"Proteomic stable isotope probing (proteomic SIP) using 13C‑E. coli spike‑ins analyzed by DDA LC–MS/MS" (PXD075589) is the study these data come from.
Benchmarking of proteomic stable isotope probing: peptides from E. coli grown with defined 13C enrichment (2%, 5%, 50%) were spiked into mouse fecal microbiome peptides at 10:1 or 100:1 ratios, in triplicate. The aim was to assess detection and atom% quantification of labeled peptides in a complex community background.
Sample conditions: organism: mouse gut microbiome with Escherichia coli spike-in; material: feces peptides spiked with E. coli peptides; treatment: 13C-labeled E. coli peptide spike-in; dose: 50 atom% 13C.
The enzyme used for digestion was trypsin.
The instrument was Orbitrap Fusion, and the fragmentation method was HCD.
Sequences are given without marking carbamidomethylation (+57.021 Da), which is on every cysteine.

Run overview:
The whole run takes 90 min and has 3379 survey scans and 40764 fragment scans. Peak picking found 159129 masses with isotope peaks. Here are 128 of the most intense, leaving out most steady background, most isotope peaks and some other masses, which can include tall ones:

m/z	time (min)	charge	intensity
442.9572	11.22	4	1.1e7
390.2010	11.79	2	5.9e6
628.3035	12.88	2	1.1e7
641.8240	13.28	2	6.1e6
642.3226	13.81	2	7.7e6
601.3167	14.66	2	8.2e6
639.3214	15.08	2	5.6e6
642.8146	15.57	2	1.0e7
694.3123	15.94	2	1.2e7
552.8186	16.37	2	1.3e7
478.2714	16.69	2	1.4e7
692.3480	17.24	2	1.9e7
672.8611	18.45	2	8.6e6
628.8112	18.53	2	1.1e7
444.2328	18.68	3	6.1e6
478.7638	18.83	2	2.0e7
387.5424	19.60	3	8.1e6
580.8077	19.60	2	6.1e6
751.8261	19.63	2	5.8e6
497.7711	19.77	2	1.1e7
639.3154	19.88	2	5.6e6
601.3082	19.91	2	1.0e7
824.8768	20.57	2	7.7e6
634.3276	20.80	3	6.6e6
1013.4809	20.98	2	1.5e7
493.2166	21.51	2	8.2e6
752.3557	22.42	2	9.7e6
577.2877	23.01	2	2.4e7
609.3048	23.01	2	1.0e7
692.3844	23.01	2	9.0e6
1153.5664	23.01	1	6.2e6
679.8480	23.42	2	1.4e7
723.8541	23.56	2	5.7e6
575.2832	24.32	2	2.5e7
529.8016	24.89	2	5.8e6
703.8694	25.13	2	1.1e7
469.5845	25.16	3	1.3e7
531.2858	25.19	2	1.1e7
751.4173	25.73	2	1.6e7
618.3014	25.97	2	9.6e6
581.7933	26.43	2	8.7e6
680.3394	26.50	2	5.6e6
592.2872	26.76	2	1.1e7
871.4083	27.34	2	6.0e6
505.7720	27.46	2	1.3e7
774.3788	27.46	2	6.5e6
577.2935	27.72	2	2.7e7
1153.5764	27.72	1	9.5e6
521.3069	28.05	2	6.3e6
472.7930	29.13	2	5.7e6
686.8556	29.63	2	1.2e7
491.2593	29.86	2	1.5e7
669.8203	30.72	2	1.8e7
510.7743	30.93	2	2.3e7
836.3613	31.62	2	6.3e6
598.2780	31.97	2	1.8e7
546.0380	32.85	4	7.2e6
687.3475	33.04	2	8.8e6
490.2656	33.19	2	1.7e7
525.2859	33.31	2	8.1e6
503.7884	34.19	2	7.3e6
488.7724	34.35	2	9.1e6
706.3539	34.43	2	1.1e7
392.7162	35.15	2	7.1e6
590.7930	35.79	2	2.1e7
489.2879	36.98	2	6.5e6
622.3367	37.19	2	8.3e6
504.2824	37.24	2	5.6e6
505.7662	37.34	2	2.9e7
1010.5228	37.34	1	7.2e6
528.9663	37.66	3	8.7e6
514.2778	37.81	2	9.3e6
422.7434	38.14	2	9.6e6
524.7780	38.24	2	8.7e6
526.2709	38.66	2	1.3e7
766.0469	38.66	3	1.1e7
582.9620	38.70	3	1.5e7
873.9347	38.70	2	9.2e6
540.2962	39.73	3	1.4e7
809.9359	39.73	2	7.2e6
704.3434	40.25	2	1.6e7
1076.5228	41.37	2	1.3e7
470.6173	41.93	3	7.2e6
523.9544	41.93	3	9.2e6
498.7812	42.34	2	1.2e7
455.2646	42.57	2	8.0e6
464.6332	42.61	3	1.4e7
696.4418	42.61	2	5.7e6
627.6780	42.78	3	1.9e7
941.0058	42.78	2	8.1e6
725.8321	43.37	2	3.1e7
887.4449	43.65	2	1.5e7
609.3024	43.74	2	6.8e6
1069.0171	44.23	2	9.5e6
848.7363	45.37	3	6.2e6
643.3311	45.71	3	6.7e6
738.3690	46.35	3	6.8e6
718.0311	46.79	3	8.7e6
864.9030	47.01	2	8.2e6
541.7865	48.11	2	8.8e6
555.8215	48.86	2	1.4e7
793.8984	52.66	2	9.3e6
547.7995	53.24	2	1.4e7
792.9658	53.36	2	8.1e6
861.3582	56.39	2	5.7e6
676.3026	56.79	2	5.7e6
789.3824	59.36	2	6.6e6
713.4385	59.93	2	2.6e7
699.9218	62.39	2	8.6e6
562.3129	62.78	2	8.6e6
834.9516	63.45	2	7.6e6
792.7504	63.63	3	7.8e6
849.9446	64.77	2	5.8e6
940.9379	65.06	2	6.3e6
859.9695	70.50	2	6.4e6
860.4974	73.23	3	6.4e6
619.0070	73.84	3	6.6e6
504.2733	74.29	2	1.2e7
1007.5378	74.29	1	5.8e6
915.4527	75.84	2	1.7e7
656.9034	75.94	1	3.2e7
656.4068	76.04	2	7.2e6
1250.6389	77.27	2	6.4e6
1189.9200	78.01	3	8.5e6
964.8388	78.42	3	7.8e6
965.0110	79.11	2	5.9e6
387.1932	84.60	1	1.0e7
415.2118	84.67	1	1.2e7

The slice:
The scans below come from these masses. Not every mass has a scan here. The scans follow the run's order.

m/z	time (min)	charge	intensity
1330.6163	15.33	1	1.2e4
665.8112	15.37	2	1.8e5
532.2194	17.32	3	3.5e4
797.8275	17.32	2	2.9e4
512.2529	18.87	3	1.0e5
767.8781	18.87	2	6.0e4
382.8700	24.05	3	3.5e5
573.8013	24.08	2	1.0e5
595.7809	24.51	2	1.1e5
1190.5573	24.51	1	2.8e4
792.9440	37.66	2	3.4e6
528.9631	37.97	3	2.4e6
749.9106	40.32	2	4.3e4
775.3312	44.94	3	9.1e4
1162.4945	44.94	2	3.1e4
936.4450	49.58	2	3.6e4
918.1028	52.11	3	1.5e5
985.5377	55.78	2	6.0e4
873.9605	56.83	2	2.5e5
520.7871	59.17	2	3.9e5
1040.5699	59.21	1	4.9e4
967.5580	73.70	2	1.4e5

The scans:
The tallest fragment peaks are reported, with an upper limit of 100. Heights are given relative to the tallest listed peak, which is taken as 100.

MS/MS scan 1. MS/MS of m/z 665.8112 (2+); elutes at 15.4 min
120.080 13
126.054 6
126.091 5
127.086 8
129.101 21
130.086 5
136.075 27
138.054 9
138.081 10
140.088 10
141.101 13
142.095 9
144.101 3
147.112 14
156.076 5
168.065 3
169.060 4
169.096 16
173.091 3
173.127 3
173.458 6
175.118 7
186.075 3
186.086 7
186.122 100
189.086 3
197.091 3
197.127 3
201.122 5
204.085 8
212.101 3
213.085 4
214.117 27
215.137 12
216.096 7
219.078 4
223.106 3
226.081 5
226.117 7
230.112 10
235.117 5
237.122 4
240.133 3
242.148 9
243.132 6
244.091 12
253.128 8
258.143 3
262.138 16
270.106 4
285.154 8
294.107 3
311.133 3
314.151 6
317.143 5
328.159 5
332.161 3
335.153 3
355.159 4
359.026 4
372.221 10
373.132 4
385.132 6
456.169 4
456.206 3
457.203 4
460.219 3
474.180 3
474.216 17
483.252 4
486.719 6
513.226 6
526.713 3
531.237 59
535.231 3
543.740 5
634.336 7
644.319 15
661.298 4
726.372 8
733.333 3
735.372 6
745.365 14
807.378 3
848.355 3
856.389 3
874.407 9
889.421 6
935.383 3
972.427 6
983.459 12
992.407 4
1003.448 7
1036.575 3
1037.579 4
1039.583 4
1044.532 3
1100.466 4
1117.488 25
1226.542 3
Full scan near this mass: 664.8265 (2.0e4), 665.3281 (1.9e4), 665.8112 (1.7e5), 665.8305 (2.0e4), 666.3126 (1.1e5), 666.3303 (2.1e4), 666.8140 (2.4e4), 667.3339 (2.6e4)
Annotation:
- y1 +K, 147.112
- y2 +D, 262.138
- y4 +PD, 474.216
- y5 +G, 531.237
- y6 +I, 644.319
- y7 +T, 745.365
- y8 +E, 874.407
- y9 +E, 1003.448
- y10 +N, 1117.488
- b2 +NV, 214.117
- b3 +N, 328.159
- b4 +E, 457.203
- y1-H2O, 129.101
- y1-NH3, 130.086
- y4-H2O, 456.206
- y5-H2O, 513.226
- y6-NH3++, 314.151
- y10-NH3, 1100.466
- b2-NH3, 197.091
- b3-NH3, 311.133
- a2, 186.122
- internal TI-H2O, 197.127
- internal PD, 213.085
- internal TI, 215.137
- internal NE-CO, 216.096
- internal NE-H2O, 226.081
- internal NE, 244.091
- internal GPD, 270.106
- internal NEE, 373.132
- internal GPDD, 385.132
- internal NEET, 474.180
Top hit: NVNEETIGPDDK
Confidence: 0.99

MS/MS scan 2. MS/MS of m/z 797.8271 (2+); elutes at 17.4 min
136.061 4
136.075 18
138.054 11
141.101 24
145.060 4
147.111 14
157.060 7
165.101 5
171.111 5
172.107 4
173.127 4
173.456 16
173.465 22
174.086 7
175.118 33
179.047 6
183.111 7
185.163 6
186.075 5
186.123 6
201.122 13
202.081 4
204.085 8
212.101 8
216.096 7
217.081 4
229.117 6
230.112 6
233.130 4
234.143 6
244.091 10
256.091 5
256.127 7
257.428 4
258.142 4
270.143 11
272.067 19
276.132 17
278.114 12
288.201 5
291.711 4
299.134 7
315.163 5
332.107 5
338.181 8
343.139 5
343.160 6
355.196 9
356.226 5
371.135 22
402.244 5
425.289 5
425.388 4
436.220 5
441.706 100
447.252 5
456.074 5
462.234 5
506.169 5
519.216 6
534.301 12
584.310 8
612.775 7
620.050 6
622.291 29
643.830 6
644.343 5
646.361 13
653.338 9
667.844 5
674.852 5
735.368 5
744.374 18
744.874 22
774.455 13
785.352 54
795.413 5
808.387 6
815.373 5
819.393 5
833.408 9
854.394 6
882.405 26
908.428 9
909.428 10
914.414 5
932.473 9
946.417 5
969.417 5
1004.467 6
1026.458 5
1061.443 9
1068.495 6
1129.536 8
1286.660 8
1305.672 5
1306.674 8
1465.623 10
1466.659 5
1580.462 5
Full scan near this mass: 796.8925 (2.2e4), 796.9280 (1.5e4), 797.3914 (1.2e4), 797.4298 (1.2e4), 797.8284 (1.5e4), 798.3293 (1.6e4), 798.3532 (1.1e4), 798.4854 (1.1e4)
Annotation:
- y1 +K, 147.111
- y4 +KGD, 447.252
- y5 +H, 584.310
- y7 +CA, 815.373
- y8 +M, 946.417
- y9 +D, 1061.443
- b2 +(-17.03)-QC, 272.067
- b3 +V, 371.135
- a3, 343.139
- imm(Y), 136.075
Top hit: (-17.03)-QCVYDMCAHKGDK
Confidence: 0.90

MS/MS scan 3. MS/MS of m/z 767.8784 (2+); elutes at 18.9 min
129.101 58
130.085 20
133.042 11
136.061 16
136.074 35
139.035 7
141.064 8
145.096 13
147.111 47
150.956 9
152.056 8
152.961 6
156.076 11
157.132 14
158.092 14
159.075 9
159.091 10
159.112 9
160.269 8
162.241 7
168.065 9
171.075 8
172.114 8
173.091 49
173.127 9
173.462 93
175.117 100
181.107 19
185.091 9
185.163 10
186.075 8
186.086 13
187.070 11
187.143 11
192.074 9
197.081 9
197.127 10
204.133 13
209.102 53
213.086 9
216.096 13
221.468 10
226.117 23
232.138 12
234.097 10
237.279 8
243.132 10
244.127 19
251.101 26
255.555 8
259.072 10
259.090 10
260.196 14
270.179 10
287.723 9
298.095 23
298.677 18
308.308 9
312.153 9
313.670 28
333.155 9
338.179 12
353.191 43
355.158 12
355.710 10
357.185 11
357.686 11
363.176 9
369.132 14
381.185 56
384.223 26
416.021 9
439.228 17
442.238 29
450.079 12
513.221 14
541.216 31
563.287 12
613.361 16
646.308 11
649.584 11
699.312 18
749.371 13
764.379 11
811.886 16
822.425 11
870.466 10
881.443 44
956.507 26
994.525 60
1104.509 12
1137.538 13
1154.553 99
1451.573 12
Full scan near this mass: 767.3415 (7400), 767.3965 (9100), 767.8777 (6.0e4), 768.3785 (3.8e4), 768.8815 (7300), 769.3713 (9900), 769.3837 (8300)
Annotation:
- y1 +R, 175.117
- y2 +Y, 338.179
- y3 +T, 439.228
- y7, 881.443
- y8 +I, 994.525
- y9 +C, 1154.553
- y10++ +H, 646.308
- b2 +TA, 173.091
- b3 +A, 244.127
- b4 +H, 381.185
- b5 +C, 541.216
- y1-NH3, 158.092
- b3-H2O, 226.117
- b4-H2O, 363.176
- a2, 145.096
- a4, 353.191
- a5, 513.221
- internal AHC, 369.132
- imm(C(cam)), 133.042
- imm(Y), 136.074
Top hit: TAAHCINTNLTYR
Confidence: 0.99

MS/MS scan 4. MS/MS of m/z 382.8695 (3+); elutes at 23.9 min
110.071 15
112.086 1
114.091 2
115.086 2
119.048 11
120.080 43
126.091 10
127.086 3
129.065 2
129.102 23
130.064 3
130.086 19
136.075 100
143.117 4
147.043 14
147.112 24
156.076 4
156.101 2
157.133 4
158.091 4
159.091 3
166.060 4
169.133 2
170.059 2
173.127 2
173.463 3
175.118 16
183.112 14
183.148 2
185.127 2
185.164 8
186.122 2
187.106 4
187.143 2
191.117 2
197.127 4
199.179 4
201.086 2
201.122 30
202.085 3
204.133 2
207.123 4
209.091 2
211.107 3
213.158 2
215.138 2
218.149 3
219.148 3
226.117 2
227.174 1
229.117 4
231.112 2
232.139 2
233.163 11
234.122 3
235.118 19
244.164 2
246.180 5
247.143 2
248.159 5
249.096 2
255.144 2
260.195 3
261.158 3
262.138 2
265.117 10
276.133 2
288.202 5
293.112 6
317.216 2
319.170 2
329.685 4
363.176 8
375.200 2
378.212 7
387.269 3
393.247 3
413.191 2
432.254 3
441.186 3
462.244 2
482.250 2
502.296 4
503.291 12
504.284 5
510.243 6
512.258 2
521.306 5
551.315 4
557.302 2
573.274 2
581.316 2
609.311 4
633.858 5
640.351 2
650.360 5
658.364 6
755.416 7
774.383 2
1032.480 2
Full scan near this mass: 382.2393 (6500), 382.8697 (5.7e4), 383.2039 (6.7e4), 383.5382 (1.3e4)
Annotation:
- y1 +K, 147.112
- y2 +V, 246.180
- y3 +F, 393.247
- y3++, 197.127
- y4 +Q, 521.306
- y4++, 261.158
- y5 +H, 658.364
- y5++, 329.685
- y6 +P, 755.416
- y6++, 378.212
- b2 +YE, 293.112
- y1-H2O, 129.102
- y1-NH3, 130.086
- y4-NH3, 504.284
- a2, 265.117
- internal EV-CO, 201.122
- internal PH-CO, 207.123
- internal EV-H2O, 211.107
- internal FV-CO, 219.148
- internal EV, 229.117
- internal PH, 235.118
- internal FV, 247.143
- internal QF, 276.133
- internal PHQ, 363.176
- internal QFV, 375.200
- internal HQF, 413.191
- internal VPHQ, 462.244
- internal PHQF, 510.243
- internal HQFV, 512.258
- internal PHQFV, 609.311
- imm(H), 110.071
- imm(F), 120.080
- imm(Y), 136.075
Top hit: YEVPHQFVK
Confidence: 0.99

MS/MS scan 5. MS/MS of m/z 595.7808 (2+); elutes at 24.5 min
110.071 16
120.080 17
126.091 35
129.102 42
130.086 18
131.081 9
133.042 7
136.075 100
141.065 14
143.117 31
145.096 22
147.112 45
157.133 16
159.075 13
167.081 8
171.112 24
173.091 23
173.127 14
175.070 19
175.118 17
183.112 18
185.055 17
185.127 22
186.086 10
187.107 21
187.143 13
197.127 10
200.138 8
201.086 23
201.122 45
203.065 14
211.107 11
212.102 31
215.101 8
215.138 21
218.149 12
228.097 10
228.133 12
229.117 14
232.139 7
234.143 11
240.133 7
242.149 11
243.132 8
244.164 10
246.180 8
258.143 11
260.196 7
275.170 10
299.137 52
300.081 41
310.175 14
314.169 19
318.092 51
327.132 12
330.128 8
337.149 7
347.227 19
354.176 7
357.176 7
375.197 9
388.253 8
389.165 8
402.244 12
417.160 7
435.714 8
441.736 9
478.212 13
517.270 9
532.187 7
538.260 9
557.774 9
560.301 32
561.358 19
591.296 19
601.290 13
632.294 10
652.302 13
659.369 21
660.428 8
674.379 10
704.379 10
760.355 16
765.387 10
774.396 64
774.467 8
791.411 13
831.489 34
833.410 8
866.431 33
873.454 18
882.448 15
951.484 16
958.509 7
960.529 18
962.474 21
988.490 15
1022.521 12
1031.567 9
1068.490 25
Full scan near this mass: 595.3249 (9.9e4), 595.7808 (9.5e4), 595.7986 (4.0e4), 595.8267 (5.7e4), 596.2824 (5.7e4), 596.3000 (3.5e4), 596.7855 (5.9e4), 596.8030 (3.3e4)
Annotation:
- y1 +K, 147.112
- y2 +Q, 275.170
- y3 +L, 388.253
- y5 +GD, 560.301
- y6 +V, 659.369
- y7 +D, 774.396
- y9 +DV, 988.490
- y10++ +S, 538.260
- b2 +DS, 203.065
- b3 +D, 318.092
- b4 +V, 417.160
- b5 +D, 532.187
- y1-H2O, 129.102
- y1-NH3, 130.086
- y2-NH3, 258.143
- b2-H2O, 185.055
- b3-H2O, 300.081
- a2, 175.070
- a4, 389.165
- internal VDV, 314.169
- internal DVD, 330.128
- internal DLQ, 357.176
Top hit: DSDVDVGDLQK
Confidence: 0.99

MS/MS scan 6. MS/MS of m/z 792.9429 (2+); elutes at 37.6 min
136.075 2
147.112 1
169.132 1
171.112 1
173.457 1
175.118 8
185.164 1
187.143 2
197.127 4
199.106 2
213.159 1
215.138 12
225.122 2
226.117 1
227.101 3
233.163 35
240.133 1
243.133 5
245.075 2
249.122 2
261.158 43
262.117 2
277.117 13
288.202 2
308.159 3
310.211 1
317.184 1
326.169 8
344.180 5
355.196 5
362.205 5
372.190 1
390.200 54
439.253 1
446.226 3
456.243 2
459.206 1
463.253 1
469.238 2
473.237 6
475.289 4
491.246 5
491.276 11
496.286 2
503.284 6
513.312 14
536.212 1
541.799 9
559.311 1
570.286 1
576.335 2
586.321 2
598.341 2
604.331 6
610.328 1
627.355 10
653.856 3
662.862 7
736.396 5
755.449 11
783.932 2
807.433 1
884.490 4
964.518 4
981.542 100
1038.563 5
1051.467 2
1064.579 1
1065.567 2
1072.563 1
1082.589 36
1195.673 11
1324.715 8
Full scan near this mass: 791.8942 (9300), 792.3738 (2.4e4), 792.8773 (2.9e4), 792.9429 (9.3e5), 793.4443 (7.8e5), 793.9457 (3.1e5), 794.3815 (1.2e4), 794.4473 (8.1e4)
Annotation:
- y1 +R, 175.118
- y2 +L, 288.202
- y4 +PQ, 513.312
- y5 +N, 627.355
- y6 +K, 755.449
- y7 +E, 884.490
- y8 +P, 981.542
- y8++, 491.276
- y9 +T, 1082.589
- y9++, 541.799
- y10 +I, 1195.673
- y10++, 598.341
- y11 +E, 1324.715
- y11++, 662.862
- y12++ +F, 736.396
- b2 +LF, 261.158
- b3 +E, 390.200
- b4 +I, 503.284
- b5 +T, 604.331
- b9, 1072.563
- y4-NH3, 496.286
- y5-NH3, 610.328
- y8-NH3, 964.518
- y9-H2O, 1064.579
- y9-NH3, 1065.567
- y11-H2O++, 653.856
- b3-H2O, 372.190
- b5-H2O, 586.321
- a2, 233.163
- a3, 362.205
- a4, 475.289
- a5, 576.335
- prec-H2O++, 783.932
- internal TP-CO, 171.112
- internal IT-CO, 187.143
- internal IT-H2O, 197.127
- internal TP, 199.106
- internal IT, 215.138
- internal EI-H2O, 225.122
- internal PQ, 226.117
- internal PE, 227.101
- internal EI, 243.133
- internal FE-CO, 249.122
- internal FE, 277.117
- internal EIT-H2O, 326.169
- internal EIT, 344.180
- internal PEK, 355.196
- internal TPEK, 456.243
- internal PEKN, 469.238
- internal FEIT, 491.246
Top hit: LFEITPEKNPQLR
Confidence: 0.99

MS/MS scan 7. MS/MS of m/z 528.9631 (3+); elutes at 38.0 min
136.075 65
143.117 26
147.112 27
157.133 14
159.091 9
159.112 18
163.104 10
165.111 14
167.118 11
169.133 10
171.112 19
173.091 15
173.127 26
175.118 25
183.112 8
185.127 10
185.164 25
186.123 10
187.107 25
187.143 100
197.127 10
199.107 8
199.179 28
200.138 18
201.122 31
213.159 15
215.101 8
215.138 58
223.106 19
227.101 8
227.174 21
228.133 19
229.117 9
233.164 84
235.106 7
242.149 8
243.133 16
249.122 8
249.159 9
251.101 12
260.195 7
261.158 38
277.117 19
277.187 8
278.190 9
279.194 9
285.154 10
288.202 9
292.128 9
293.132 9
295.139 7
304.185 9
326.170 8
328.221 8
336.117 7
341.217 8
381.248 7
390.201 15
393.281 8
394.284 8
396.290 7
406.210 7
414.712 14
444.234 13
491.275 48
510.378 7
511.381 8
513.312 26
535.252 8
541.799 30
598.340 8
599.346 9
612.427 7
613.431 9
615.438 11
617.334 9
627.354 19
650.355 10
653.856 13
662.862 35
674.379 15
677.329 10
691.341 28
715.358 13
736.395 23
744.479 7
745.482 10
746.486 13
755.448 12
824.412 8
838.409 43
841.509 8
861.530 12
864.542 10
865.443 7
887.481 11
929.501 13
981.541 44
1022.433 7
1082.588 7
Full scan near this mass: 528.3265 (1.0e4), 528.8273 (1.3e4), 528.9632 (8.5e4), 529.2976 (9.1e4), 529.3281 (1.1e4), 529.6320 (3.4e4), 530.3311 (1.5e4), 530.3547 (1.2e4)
The same neutral mass as scan 6, at another charge and at about the same time. The peaks in common include that scan's y6, y8, y8++, y9, y9++, y10++, y11++ and y12++.
Annotation:
- y1 +R, 175.118
- y2 +L, 288.202
- y4 +PQ, 513.312
- y5 +N, 627.354
- y6 +K, 755.448
- y8 +PE, 981.541
- y8++, 491.275
- y9 +T, 1082.588
- y9++, 541.799
- y10++ +I, 598.340
- y11++ +E, 662.862
- y12++ +F, 736.395
- b2 +LF, 261.158
- b3 +E, 390.201
- y11-H2O++, 653.856
- a2, 233.164
Top hit: LFEITPEKNPQLR
Confidence: 0.99

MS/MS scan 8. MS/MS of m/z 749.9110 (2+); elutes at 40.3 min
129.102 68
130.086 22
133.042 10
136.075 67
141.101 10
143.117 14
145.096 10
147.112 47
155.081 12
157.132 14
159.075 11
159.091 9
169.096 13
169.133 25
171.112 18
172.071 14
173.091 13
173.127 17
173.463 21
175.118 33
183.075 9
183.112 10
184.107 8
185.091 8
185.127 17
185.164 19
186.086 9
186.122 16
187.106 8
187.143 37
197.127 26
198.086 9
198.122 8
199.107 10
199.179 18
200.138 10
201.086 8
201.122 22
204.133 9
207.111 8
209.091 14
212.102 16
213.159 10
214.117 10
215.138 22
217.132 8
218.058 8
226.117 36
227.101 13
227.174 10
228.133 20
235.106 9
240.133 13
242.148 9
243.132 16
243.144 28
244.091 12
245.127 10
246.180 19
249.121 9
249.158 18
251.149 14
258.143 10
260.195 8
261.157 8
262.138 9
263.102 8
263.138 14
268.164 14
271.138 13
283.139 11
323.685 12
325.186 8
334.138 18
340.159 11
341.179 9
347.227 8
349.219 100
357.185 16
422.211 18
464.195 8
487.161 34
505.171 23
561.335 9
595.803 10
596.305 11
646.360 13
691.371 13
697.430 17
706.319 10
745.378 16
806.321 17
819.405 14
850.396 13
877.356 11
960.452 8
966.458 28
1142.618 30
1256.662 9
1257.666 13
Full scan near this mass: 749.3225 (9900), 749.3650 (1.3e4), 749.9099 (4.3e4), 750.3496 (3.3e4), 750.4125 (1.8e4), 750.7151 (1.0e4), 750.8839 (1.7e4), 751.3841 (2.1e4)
Annotation:
- y1 +K, 147.112
- y2 +D, 262.138
- y4 +SD, 464.195
- y6 +LE, 706.319
- y7 +I, 819.405
- y10 +PLI, 1142.618
- y11 +N, 1256.662
- b2 +NK, 243.144
- b3 +N, 357.185
- y1-H2O, 129.102
- y1-NH3, 130.086
- b2-NH3, 226.117
- b3-NH3, 340.159
- y11 13C, 1257.666
Top hit: NKNPLIILESDDK
Confidence: 0.90

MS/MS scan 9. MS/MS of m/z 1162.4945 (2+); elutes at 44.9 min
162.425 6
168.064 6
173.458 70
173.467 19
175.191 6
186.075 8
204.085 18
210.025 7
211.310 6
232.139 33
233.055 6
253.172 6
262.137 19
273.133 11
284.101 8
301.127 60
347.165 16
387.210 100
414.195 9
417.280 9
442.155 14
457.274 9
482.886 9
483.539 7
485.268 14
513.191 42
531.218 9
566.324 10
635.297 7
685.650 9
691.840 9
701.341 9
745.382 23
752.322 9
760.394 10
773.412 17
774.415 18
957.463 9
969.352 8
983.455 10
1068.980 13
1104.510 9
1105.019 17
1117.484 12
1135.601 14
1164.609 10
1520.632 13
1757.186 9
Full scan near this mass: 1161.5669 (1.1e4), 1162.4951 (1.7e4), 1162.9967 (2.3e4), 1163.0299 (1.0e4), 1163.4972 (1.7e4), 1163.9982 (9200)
Annotation:
- y2 +GR, 232.139
- y3 +D, 347.165
- y7, 745.382
- y9 +PD, 957.463
- y10 +C, 1117.484
- y14, 1520.632
- b2 +YH, 301.127
- b4 +TE, 531.218
- a2, 273.133
Top hit: YHTECISGCVCPDGLLDDGR
Confidence: 0.90

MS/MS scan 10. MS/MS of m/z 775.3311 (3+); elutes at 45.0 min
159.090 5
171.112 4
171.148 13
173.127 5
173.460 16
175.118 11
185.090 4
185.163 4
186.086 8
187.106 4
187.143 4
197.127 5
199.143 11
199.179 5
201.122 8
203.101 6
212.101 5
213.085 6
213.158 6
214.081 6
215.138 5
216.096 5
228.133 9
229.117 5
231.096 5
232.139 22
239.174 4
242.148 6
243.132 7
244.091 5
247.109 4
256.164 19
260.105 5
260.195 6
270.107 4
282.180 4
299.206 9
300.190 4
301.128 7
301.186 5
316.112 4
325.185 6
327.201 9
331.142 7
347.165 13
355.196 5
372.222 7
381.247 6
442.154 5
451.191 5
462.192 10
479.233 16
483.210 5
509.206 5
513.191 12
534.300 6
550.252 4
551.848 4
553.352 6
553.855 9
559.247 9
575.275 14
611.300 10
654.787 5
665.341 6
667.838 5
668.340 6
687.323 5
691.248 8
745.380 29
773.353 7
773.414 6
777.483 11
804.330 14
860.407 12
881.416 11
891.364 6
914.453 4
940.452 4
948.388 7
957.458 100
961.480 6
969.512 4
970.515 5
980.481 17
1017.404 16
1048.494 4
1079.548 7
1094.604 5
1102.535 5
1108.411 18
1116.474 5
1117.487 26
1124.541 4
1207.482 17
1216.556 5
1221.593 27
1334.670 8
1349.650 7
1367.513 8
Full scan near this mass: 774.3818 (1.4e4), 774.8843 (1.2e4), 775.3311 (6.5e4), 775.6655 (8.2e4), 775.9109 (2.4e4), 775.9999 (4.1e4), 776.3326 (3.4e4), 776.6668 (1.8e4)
The same neutral mass as scan 9, in a different charge state and at about the same time. The peaks in common include scan 9's b2, y2, y3, y7, y9 and y10.
Annotation:
- y1 +R, 175.118
- y2 +G, 232.139
- y3 +D, 347.165
- y4 +D, 462.192
- y5 +L, 575.275
- y7 +GL, 745.380
- y8 +D, 860.407
- y9 +P, 957.458
- y9++, 479.233
- y10 +C, 1117.487
- y10++, 559.247
- y11 +V, 1216.556
- b2 +YH, 301.128
- b5 +TEC, 691.248
- b6 +I, 804.330
- b7 +S, 891.364
- b8 +G, 948.388
- b9 +C, 1108.411
- b10 +V, 1207.482
- b11 +C, 1367.513
- internal PDG, 270.107
- internal PDGLLD, 611.300
Top hit: YHTECISGCVCPDGLLDDGR
Confidence: 0.99

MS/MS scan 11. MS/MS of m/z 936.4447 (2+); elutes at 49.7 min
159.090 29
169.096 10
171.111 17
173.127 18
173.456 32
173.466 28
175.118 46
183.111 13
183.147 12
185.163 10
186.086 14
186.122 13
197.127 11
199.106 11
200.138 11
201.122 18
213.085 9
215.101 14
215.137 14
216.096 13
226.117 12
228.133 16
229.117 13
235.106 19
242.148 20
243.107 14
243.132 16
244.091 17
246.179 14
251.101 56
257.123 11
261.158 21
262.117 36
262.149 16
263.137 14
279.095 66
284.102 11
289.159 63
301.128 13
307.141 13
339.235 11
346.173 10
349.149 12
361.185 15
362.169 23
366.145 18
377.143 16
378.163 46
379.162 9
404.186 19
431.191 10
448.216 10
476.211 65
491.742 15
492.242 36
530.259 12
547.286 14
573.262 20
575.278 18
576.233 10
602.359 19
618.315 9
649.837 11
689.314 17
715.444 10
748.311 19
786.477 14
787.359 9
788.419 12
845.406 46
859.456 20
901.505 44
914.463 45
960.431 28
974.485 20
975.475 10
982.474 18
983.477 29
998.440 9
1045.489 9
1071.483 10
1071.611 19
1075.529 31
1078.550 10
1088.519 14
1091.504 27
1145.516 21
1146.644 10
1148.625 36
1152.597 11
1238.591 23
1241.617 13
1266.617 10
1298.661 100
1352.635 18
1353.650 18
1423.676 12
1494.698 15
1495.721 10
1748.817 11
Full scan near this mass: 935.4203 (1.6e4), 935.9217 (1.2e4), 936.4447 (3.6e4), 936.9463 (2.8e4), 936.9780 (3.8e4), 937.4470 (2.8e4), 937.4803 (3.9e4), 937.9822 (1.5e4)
Annotation:
- y1 +R, 175.118
- y2 +S, 262.149
- y5 +NEI, 618.315
- y7 +GI, 788.419
- y8 +A, 859.456
- y9 +D, 974.485
- y10 +T, 1075.529
- y11 +Y, 1238.591
- y12 +N, 1352.635
- y13 +A, 1423.676
- y14 +A, 1494.698
- b2 +DY, 279.095
- b3 +V, 378.163
- b4-H2O, 431.191
- a2, 251.101
- y12 13C, 1353.650
Top hit: DYVAANYTDAGINEISR
Confidence: 0.99

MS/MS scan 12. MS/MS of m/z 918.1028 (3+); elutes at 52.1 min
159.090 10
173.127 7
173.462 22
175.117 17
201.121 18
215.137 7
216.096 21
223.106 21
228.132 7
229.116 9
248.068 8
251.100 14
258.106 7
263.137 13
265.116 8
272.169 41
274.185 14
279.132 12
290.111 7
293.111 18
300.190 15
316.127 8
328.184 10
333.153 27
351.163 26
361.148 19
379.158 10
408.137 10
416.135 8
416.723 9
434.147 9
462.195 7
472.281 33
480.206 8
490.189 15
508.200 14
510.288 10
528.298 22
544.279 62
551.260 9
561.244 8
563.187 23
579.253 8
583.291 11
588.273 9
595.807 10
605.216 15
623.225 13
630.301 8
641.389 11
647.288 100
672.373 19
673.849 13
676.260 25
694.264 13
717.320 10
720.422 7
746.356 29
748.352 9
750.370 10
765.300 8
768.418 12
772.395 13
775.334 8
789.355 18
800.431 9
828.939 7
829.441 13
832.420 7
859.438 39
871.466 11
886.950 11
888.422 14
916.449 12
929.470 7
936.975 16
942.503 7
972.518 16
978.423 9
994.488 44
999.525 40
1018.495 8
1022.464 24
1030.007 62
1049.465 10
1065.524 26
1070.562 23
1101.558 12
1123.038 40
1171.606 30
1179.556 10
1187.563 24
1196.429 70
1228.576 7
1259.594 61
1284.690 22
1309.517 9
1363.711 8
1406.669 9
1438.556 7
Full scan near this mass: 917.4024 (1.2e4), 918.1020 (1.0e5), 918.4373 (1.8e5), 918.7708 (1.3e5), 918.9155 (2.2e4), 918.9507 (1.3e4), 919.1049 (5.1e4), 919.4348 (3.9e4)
Annotation:
- y1 +R, 175.117
- y5, 544.279
- y6 +K, 672.373
- y7 +Q, 800.431
- y8 +A, 871.466
- y9 +A, 942.503
- y10 +G, 999.525
- y11 +A, 1070.562
- y12 +T, 1171.606
- y13 +L, 1284.690
- y15++ +CV, 772.395
- y16++ +I, 828.939
- y18++ +TD, 936.975
- y19++ +D, 994.488
- y20++ +A, 1030.007
- y21++ +A, 1065.524
- y22++ +D, 1123.038
- y23++ +E, 1187.563
- b3 +AGS, 216.096
- b4 +Y, 379.158
- b5 +E, 508.200
- b6 +D, 623.225
- b7 +A, 694.264
- b8 +A, 765.300
- b4-H2O, 361.148
- b5-H2O, 490.189
- b6-H2O, 605.216
- a4, 351.163
- a5, 480.206
- internal DAA, 258.106
- internal YED, 408.137
- y16++ 13C, 829.441
Top hit: AGSYEDAADTDICVLTAGAAQKPGQSR
Confidence: 0.99
Probably co-isolated: SIVVEIPEVDCECCK, 2+, precursor 918.91. Ions: b2 201.121, b3 300.190, b5 528.298, y9 1196.429, y10 1309.517, y11 1438.556

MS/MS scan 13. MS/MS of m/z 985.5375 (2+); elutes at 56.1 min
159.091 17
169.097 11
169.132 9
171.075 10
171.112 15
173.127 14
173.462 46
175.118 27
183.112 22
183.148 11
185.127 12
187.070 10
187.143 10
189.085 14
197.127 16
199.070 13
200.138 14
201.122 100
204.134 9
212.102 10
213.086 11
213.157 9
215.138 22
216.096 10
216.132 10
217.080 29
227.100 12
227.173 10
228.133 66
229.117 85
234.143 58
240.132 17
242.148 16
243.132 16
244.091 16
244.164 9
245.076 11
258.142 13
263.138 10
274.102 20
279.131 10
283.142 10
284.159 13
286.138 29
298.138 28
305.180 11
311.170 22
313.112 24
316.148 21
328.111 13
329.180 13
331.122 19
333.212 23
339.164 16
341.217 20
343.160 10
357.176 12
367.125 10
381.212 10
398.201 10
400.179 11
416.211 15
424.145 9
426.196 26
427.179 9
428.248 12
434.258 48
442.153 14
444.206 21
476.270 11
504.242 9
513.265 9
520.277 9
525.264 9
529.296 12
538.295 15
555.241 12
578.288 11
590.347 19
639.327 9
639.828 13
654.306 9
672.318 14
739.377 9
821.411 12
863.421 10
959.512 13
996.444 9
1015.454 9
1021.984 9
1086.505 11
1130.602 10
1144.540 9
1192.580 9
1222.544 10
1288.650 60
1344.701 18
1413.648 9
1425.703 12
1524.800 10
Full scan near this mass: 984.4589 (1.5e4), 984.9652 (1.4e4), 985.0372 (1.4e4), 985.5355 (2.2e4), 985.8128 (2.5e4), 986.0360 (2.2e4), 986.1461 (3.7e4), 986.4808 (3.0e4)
Annotation: no assignments
Top hit: no peptide assigned
A peptide near this m/z would explain some peaks: VESEGGLIETWNSQHPELQCAGVTVSK, 3+, precursor 985.81. Ions: b2 229.117, y2 234.143, b3 316.148, y3 333.212, y4 434.258, y6 590.347, b7 672.318, y12 1288.650

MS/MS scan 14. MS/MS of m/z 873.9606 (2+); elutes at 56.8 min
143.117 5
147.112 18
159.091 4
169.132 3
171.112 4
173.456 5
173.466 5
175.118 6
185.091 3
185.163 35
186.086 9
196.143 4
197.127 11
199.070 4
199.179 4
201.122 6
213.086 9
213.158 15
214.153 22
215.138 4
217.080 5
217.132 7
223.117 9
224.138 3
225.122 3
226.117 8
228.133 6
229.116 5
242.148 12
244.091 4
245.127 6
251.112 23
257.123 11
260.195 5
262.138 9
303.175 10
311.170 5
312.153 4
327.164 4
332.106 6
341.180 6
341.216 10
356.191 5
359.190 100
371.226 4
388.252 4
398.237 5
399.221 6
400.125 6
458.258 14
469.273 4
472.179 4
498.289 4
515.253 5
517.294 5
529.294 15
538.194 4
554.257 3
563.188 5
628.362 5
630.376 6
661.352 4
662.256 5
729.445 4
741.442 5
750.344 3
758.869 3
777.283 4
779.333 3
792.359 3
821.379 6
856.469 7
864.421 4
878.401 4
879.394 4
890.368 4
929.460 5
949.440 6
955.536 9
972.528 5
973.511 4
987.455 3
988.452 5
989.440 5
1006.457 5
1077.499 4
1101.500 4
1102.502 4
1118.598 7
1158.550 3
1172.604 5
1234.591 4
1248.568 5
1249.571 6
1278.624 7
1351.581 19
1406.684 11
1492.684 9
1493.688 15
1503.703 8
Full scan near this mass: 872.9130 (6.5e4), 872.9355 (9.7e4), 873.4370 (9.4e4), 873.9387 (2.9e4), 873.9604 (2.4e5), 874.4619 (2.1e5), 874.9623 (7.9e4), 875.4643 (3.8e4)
Annotation:
- y1 +K, 147.112
- y2 +D, 262.138
- y3 +P, 359.190
- y4 +V, 458.258
- y5 +A, 529.294
- y6 +V, 628.362
- y7 +L, 741.442
- y8 +D, 856.469
- y9 +V, 955.536
- y10 +Y, 1118.598
- y11 +C, 1278.624
- y13 +GA, 1406.684
- b2 +VI, 213.158
- b3 +Q, 341.216
- b4 +G, 398.237
- b5 +A, 469.273
- b7 +CY, 792.359
- b9 +VD, 1006.457
- y3-H2O, 341.180
- y14-H2O++, 758.869
- b9-H2O, 988.452
- b9-NH3, 989.440
- a2, 185.163
- internal VA-CO, 143.117
- internal VP-CO, 169.132
- internal VA, 171.112
- internal PD-CO, 185.091
- internal QG, 186.086
- internal VP, 197.127
- internal DL-CO, 201.122
- internal PD, 213.086
- internal IQ-CO, 214.153
- internal DL, 229.116
- internal IQ, 242.148
- internal QGA, 257.123
- internal VPD, 312.153
- internal DLVA, 399.221
- internal CYVD, 538.194
Top hit: VIQGACYVDLVAVPDK
Confidence: 0.99

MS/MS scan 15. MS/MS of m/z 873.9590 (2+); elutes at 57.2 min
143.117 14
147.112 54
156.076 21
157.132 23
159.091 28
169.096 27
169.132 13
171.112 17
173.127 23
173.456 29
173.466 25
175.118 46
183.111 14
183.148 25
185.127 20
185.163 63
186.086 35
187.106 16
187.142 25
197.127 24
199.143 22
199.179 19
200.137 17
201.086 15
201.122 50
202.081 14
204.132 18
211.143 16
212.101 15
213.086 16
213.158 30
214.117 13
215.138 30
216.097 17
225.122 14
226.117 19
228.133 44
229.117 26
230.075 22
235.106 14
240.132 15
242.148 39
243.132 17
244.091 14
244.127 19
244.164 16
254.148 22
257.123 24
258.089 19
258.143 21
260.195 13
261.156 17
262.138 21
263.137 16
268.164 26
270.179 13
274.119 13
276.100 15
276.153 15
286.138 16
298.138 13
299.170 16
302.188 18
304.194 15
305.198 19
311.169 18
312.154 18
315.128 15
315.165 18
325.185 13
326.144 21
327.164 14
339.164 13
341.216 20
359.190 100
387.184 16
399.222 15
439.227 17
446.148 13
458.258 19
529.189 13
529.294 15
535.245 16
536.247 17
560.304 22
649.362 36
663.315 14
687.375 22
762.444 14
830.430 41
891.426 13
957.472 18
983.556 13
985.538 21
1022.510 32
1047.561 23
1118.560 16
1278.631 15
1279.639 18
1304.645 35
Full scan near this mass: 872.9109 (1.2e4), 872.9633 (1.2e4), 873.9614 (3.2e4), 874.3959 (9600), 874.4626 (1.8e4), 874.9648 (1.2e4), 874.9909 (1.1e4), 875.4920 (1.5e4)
The same precursor as scan 14 and at about the same time. Recurring here: that scan's b2, b3, y1, y2, y3, y4, y5 and y11.
Annotation:
- y1 +K, 147.112
- y2 +D, 262.138
- y3 +P, 359.190
- y4 +V, 458.258
- y5 +A, 529.294
- y11, 1278.631
- b2 +VI, 213.158
- b3 +Q, 341.216
- b8, 891.426
- y2-H2O, 244.127
- a2, 185.163
- y11 13C, 1279.639
Top hit: VIQGACYVDLVAVPDK
Confidence: 0.99

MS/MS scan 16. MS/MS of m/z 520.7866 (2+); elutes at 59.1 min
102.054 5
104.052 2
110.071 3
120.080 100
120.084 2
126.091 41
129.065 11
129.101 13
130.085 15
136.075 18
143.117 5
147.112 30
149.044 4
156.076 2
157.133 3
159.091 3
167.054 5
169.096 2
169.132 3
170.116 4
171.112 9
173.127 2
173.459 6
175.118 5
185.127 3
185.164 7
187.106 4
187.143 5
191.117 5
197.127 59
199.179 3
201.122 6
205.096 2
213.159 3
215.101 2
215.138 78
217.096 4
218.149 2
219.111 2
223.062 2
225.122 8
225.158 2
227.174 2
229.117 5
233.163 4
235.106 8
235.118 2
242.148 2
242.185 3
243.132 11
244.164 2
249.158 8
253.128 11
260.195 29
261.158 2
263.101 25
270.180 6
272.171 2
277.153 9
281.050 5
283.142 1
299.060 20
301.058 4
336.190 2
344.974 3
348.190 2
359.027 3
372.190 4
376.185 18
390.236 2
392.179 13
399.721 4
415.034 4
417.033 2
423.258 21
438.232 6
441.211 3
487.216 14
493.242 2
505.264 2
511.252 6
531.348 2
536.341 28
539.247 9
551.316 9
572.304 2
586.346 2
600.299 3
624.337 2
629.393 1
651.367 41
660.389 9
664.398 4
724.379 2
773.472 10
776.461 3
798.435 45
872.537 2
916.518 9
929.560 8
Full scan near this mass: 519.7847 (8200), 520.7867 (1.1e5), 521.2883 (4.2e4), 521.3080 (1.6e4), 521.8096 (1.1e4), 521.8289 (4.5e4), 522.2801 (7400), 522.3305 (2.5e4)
Annotation:
- y1 +K, 147.112
- y2 +I, 260.195
- y3 +Y, 423.258
- y4 +L, 536.341
- y5 +D, 651.367
- y6 +F, 798.435
- y6++, 399.721
- b2 +EI, 243.132
- y1-H2O, 129.101
- y1-NH3, 130.085
- y2-H2O, 242.185
- b2-H2O, 225.122
- b3-H2O, 372.190
- b4-H2O, 487.216
- b5-H2O, 600.299
- a1, 102.054
- a2, 215.138
- internal DL-CO, 201.122
- internal DL, 229.117
- internal IF-CO, 233.163
- internal FD-CO, 235.106
- internal LY-CO, 249.158
- internal IF, 261.158
- internal FD, 263.101
- internal LY, 277.153
- internal IFD, 376.185
- internal LYI, 390.236
- internal DLY, 392.179
- internal DLYI, 505.264
- internal FDLY, 539.247
- imm(F), 120.080
- imm(Y), 136.075
Top hit: EIFDLYIK
Confidence: 0.99

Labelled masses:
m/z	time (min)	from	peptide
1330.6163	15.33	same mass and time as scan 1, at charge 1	NVNEETIGPDDK
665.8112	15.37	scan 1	NVNEETIGPDDK
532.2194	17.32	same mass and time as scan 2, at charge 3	(-17.03)-QCVYDMCAHKGDK
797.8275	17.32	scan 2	(-17.03)-QCVYDMCAHKGDK
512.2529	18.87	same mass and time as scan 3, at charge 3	TAAHCINTNLTYR
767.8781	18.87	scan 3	TAAHCINTNLTYR
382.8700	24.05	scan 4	YEVPHQFVK
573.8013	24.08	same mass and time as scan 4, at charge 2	YEVPHQFVK
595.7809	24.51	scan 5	DSDVDVGDLQK
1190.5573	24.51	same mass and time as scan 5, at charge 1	DSDVDVGDLQK
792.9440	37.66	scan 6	LFEITPEKNPQLR
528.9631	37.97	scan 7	LFEITPEKNPQLR
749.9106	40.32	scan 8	NKNPLIILESDDK
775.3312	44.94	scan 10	YHTECISGCVCPDGLLDDGR
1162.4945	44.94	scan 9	YHTECISGCVCPDGLLDDGR
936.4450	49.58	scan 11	DYVAANYTDAGINEISR
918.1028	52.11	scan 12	AGSYEDAADTDICVLTAGAAQKPGQSR
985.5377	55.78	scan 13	unknown
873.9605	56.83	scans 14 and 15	VIQGACYVDLVAVPDK
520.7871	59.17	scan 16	EIFDLYIK
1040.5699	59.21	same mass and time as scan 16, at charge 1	EIFDLYIK
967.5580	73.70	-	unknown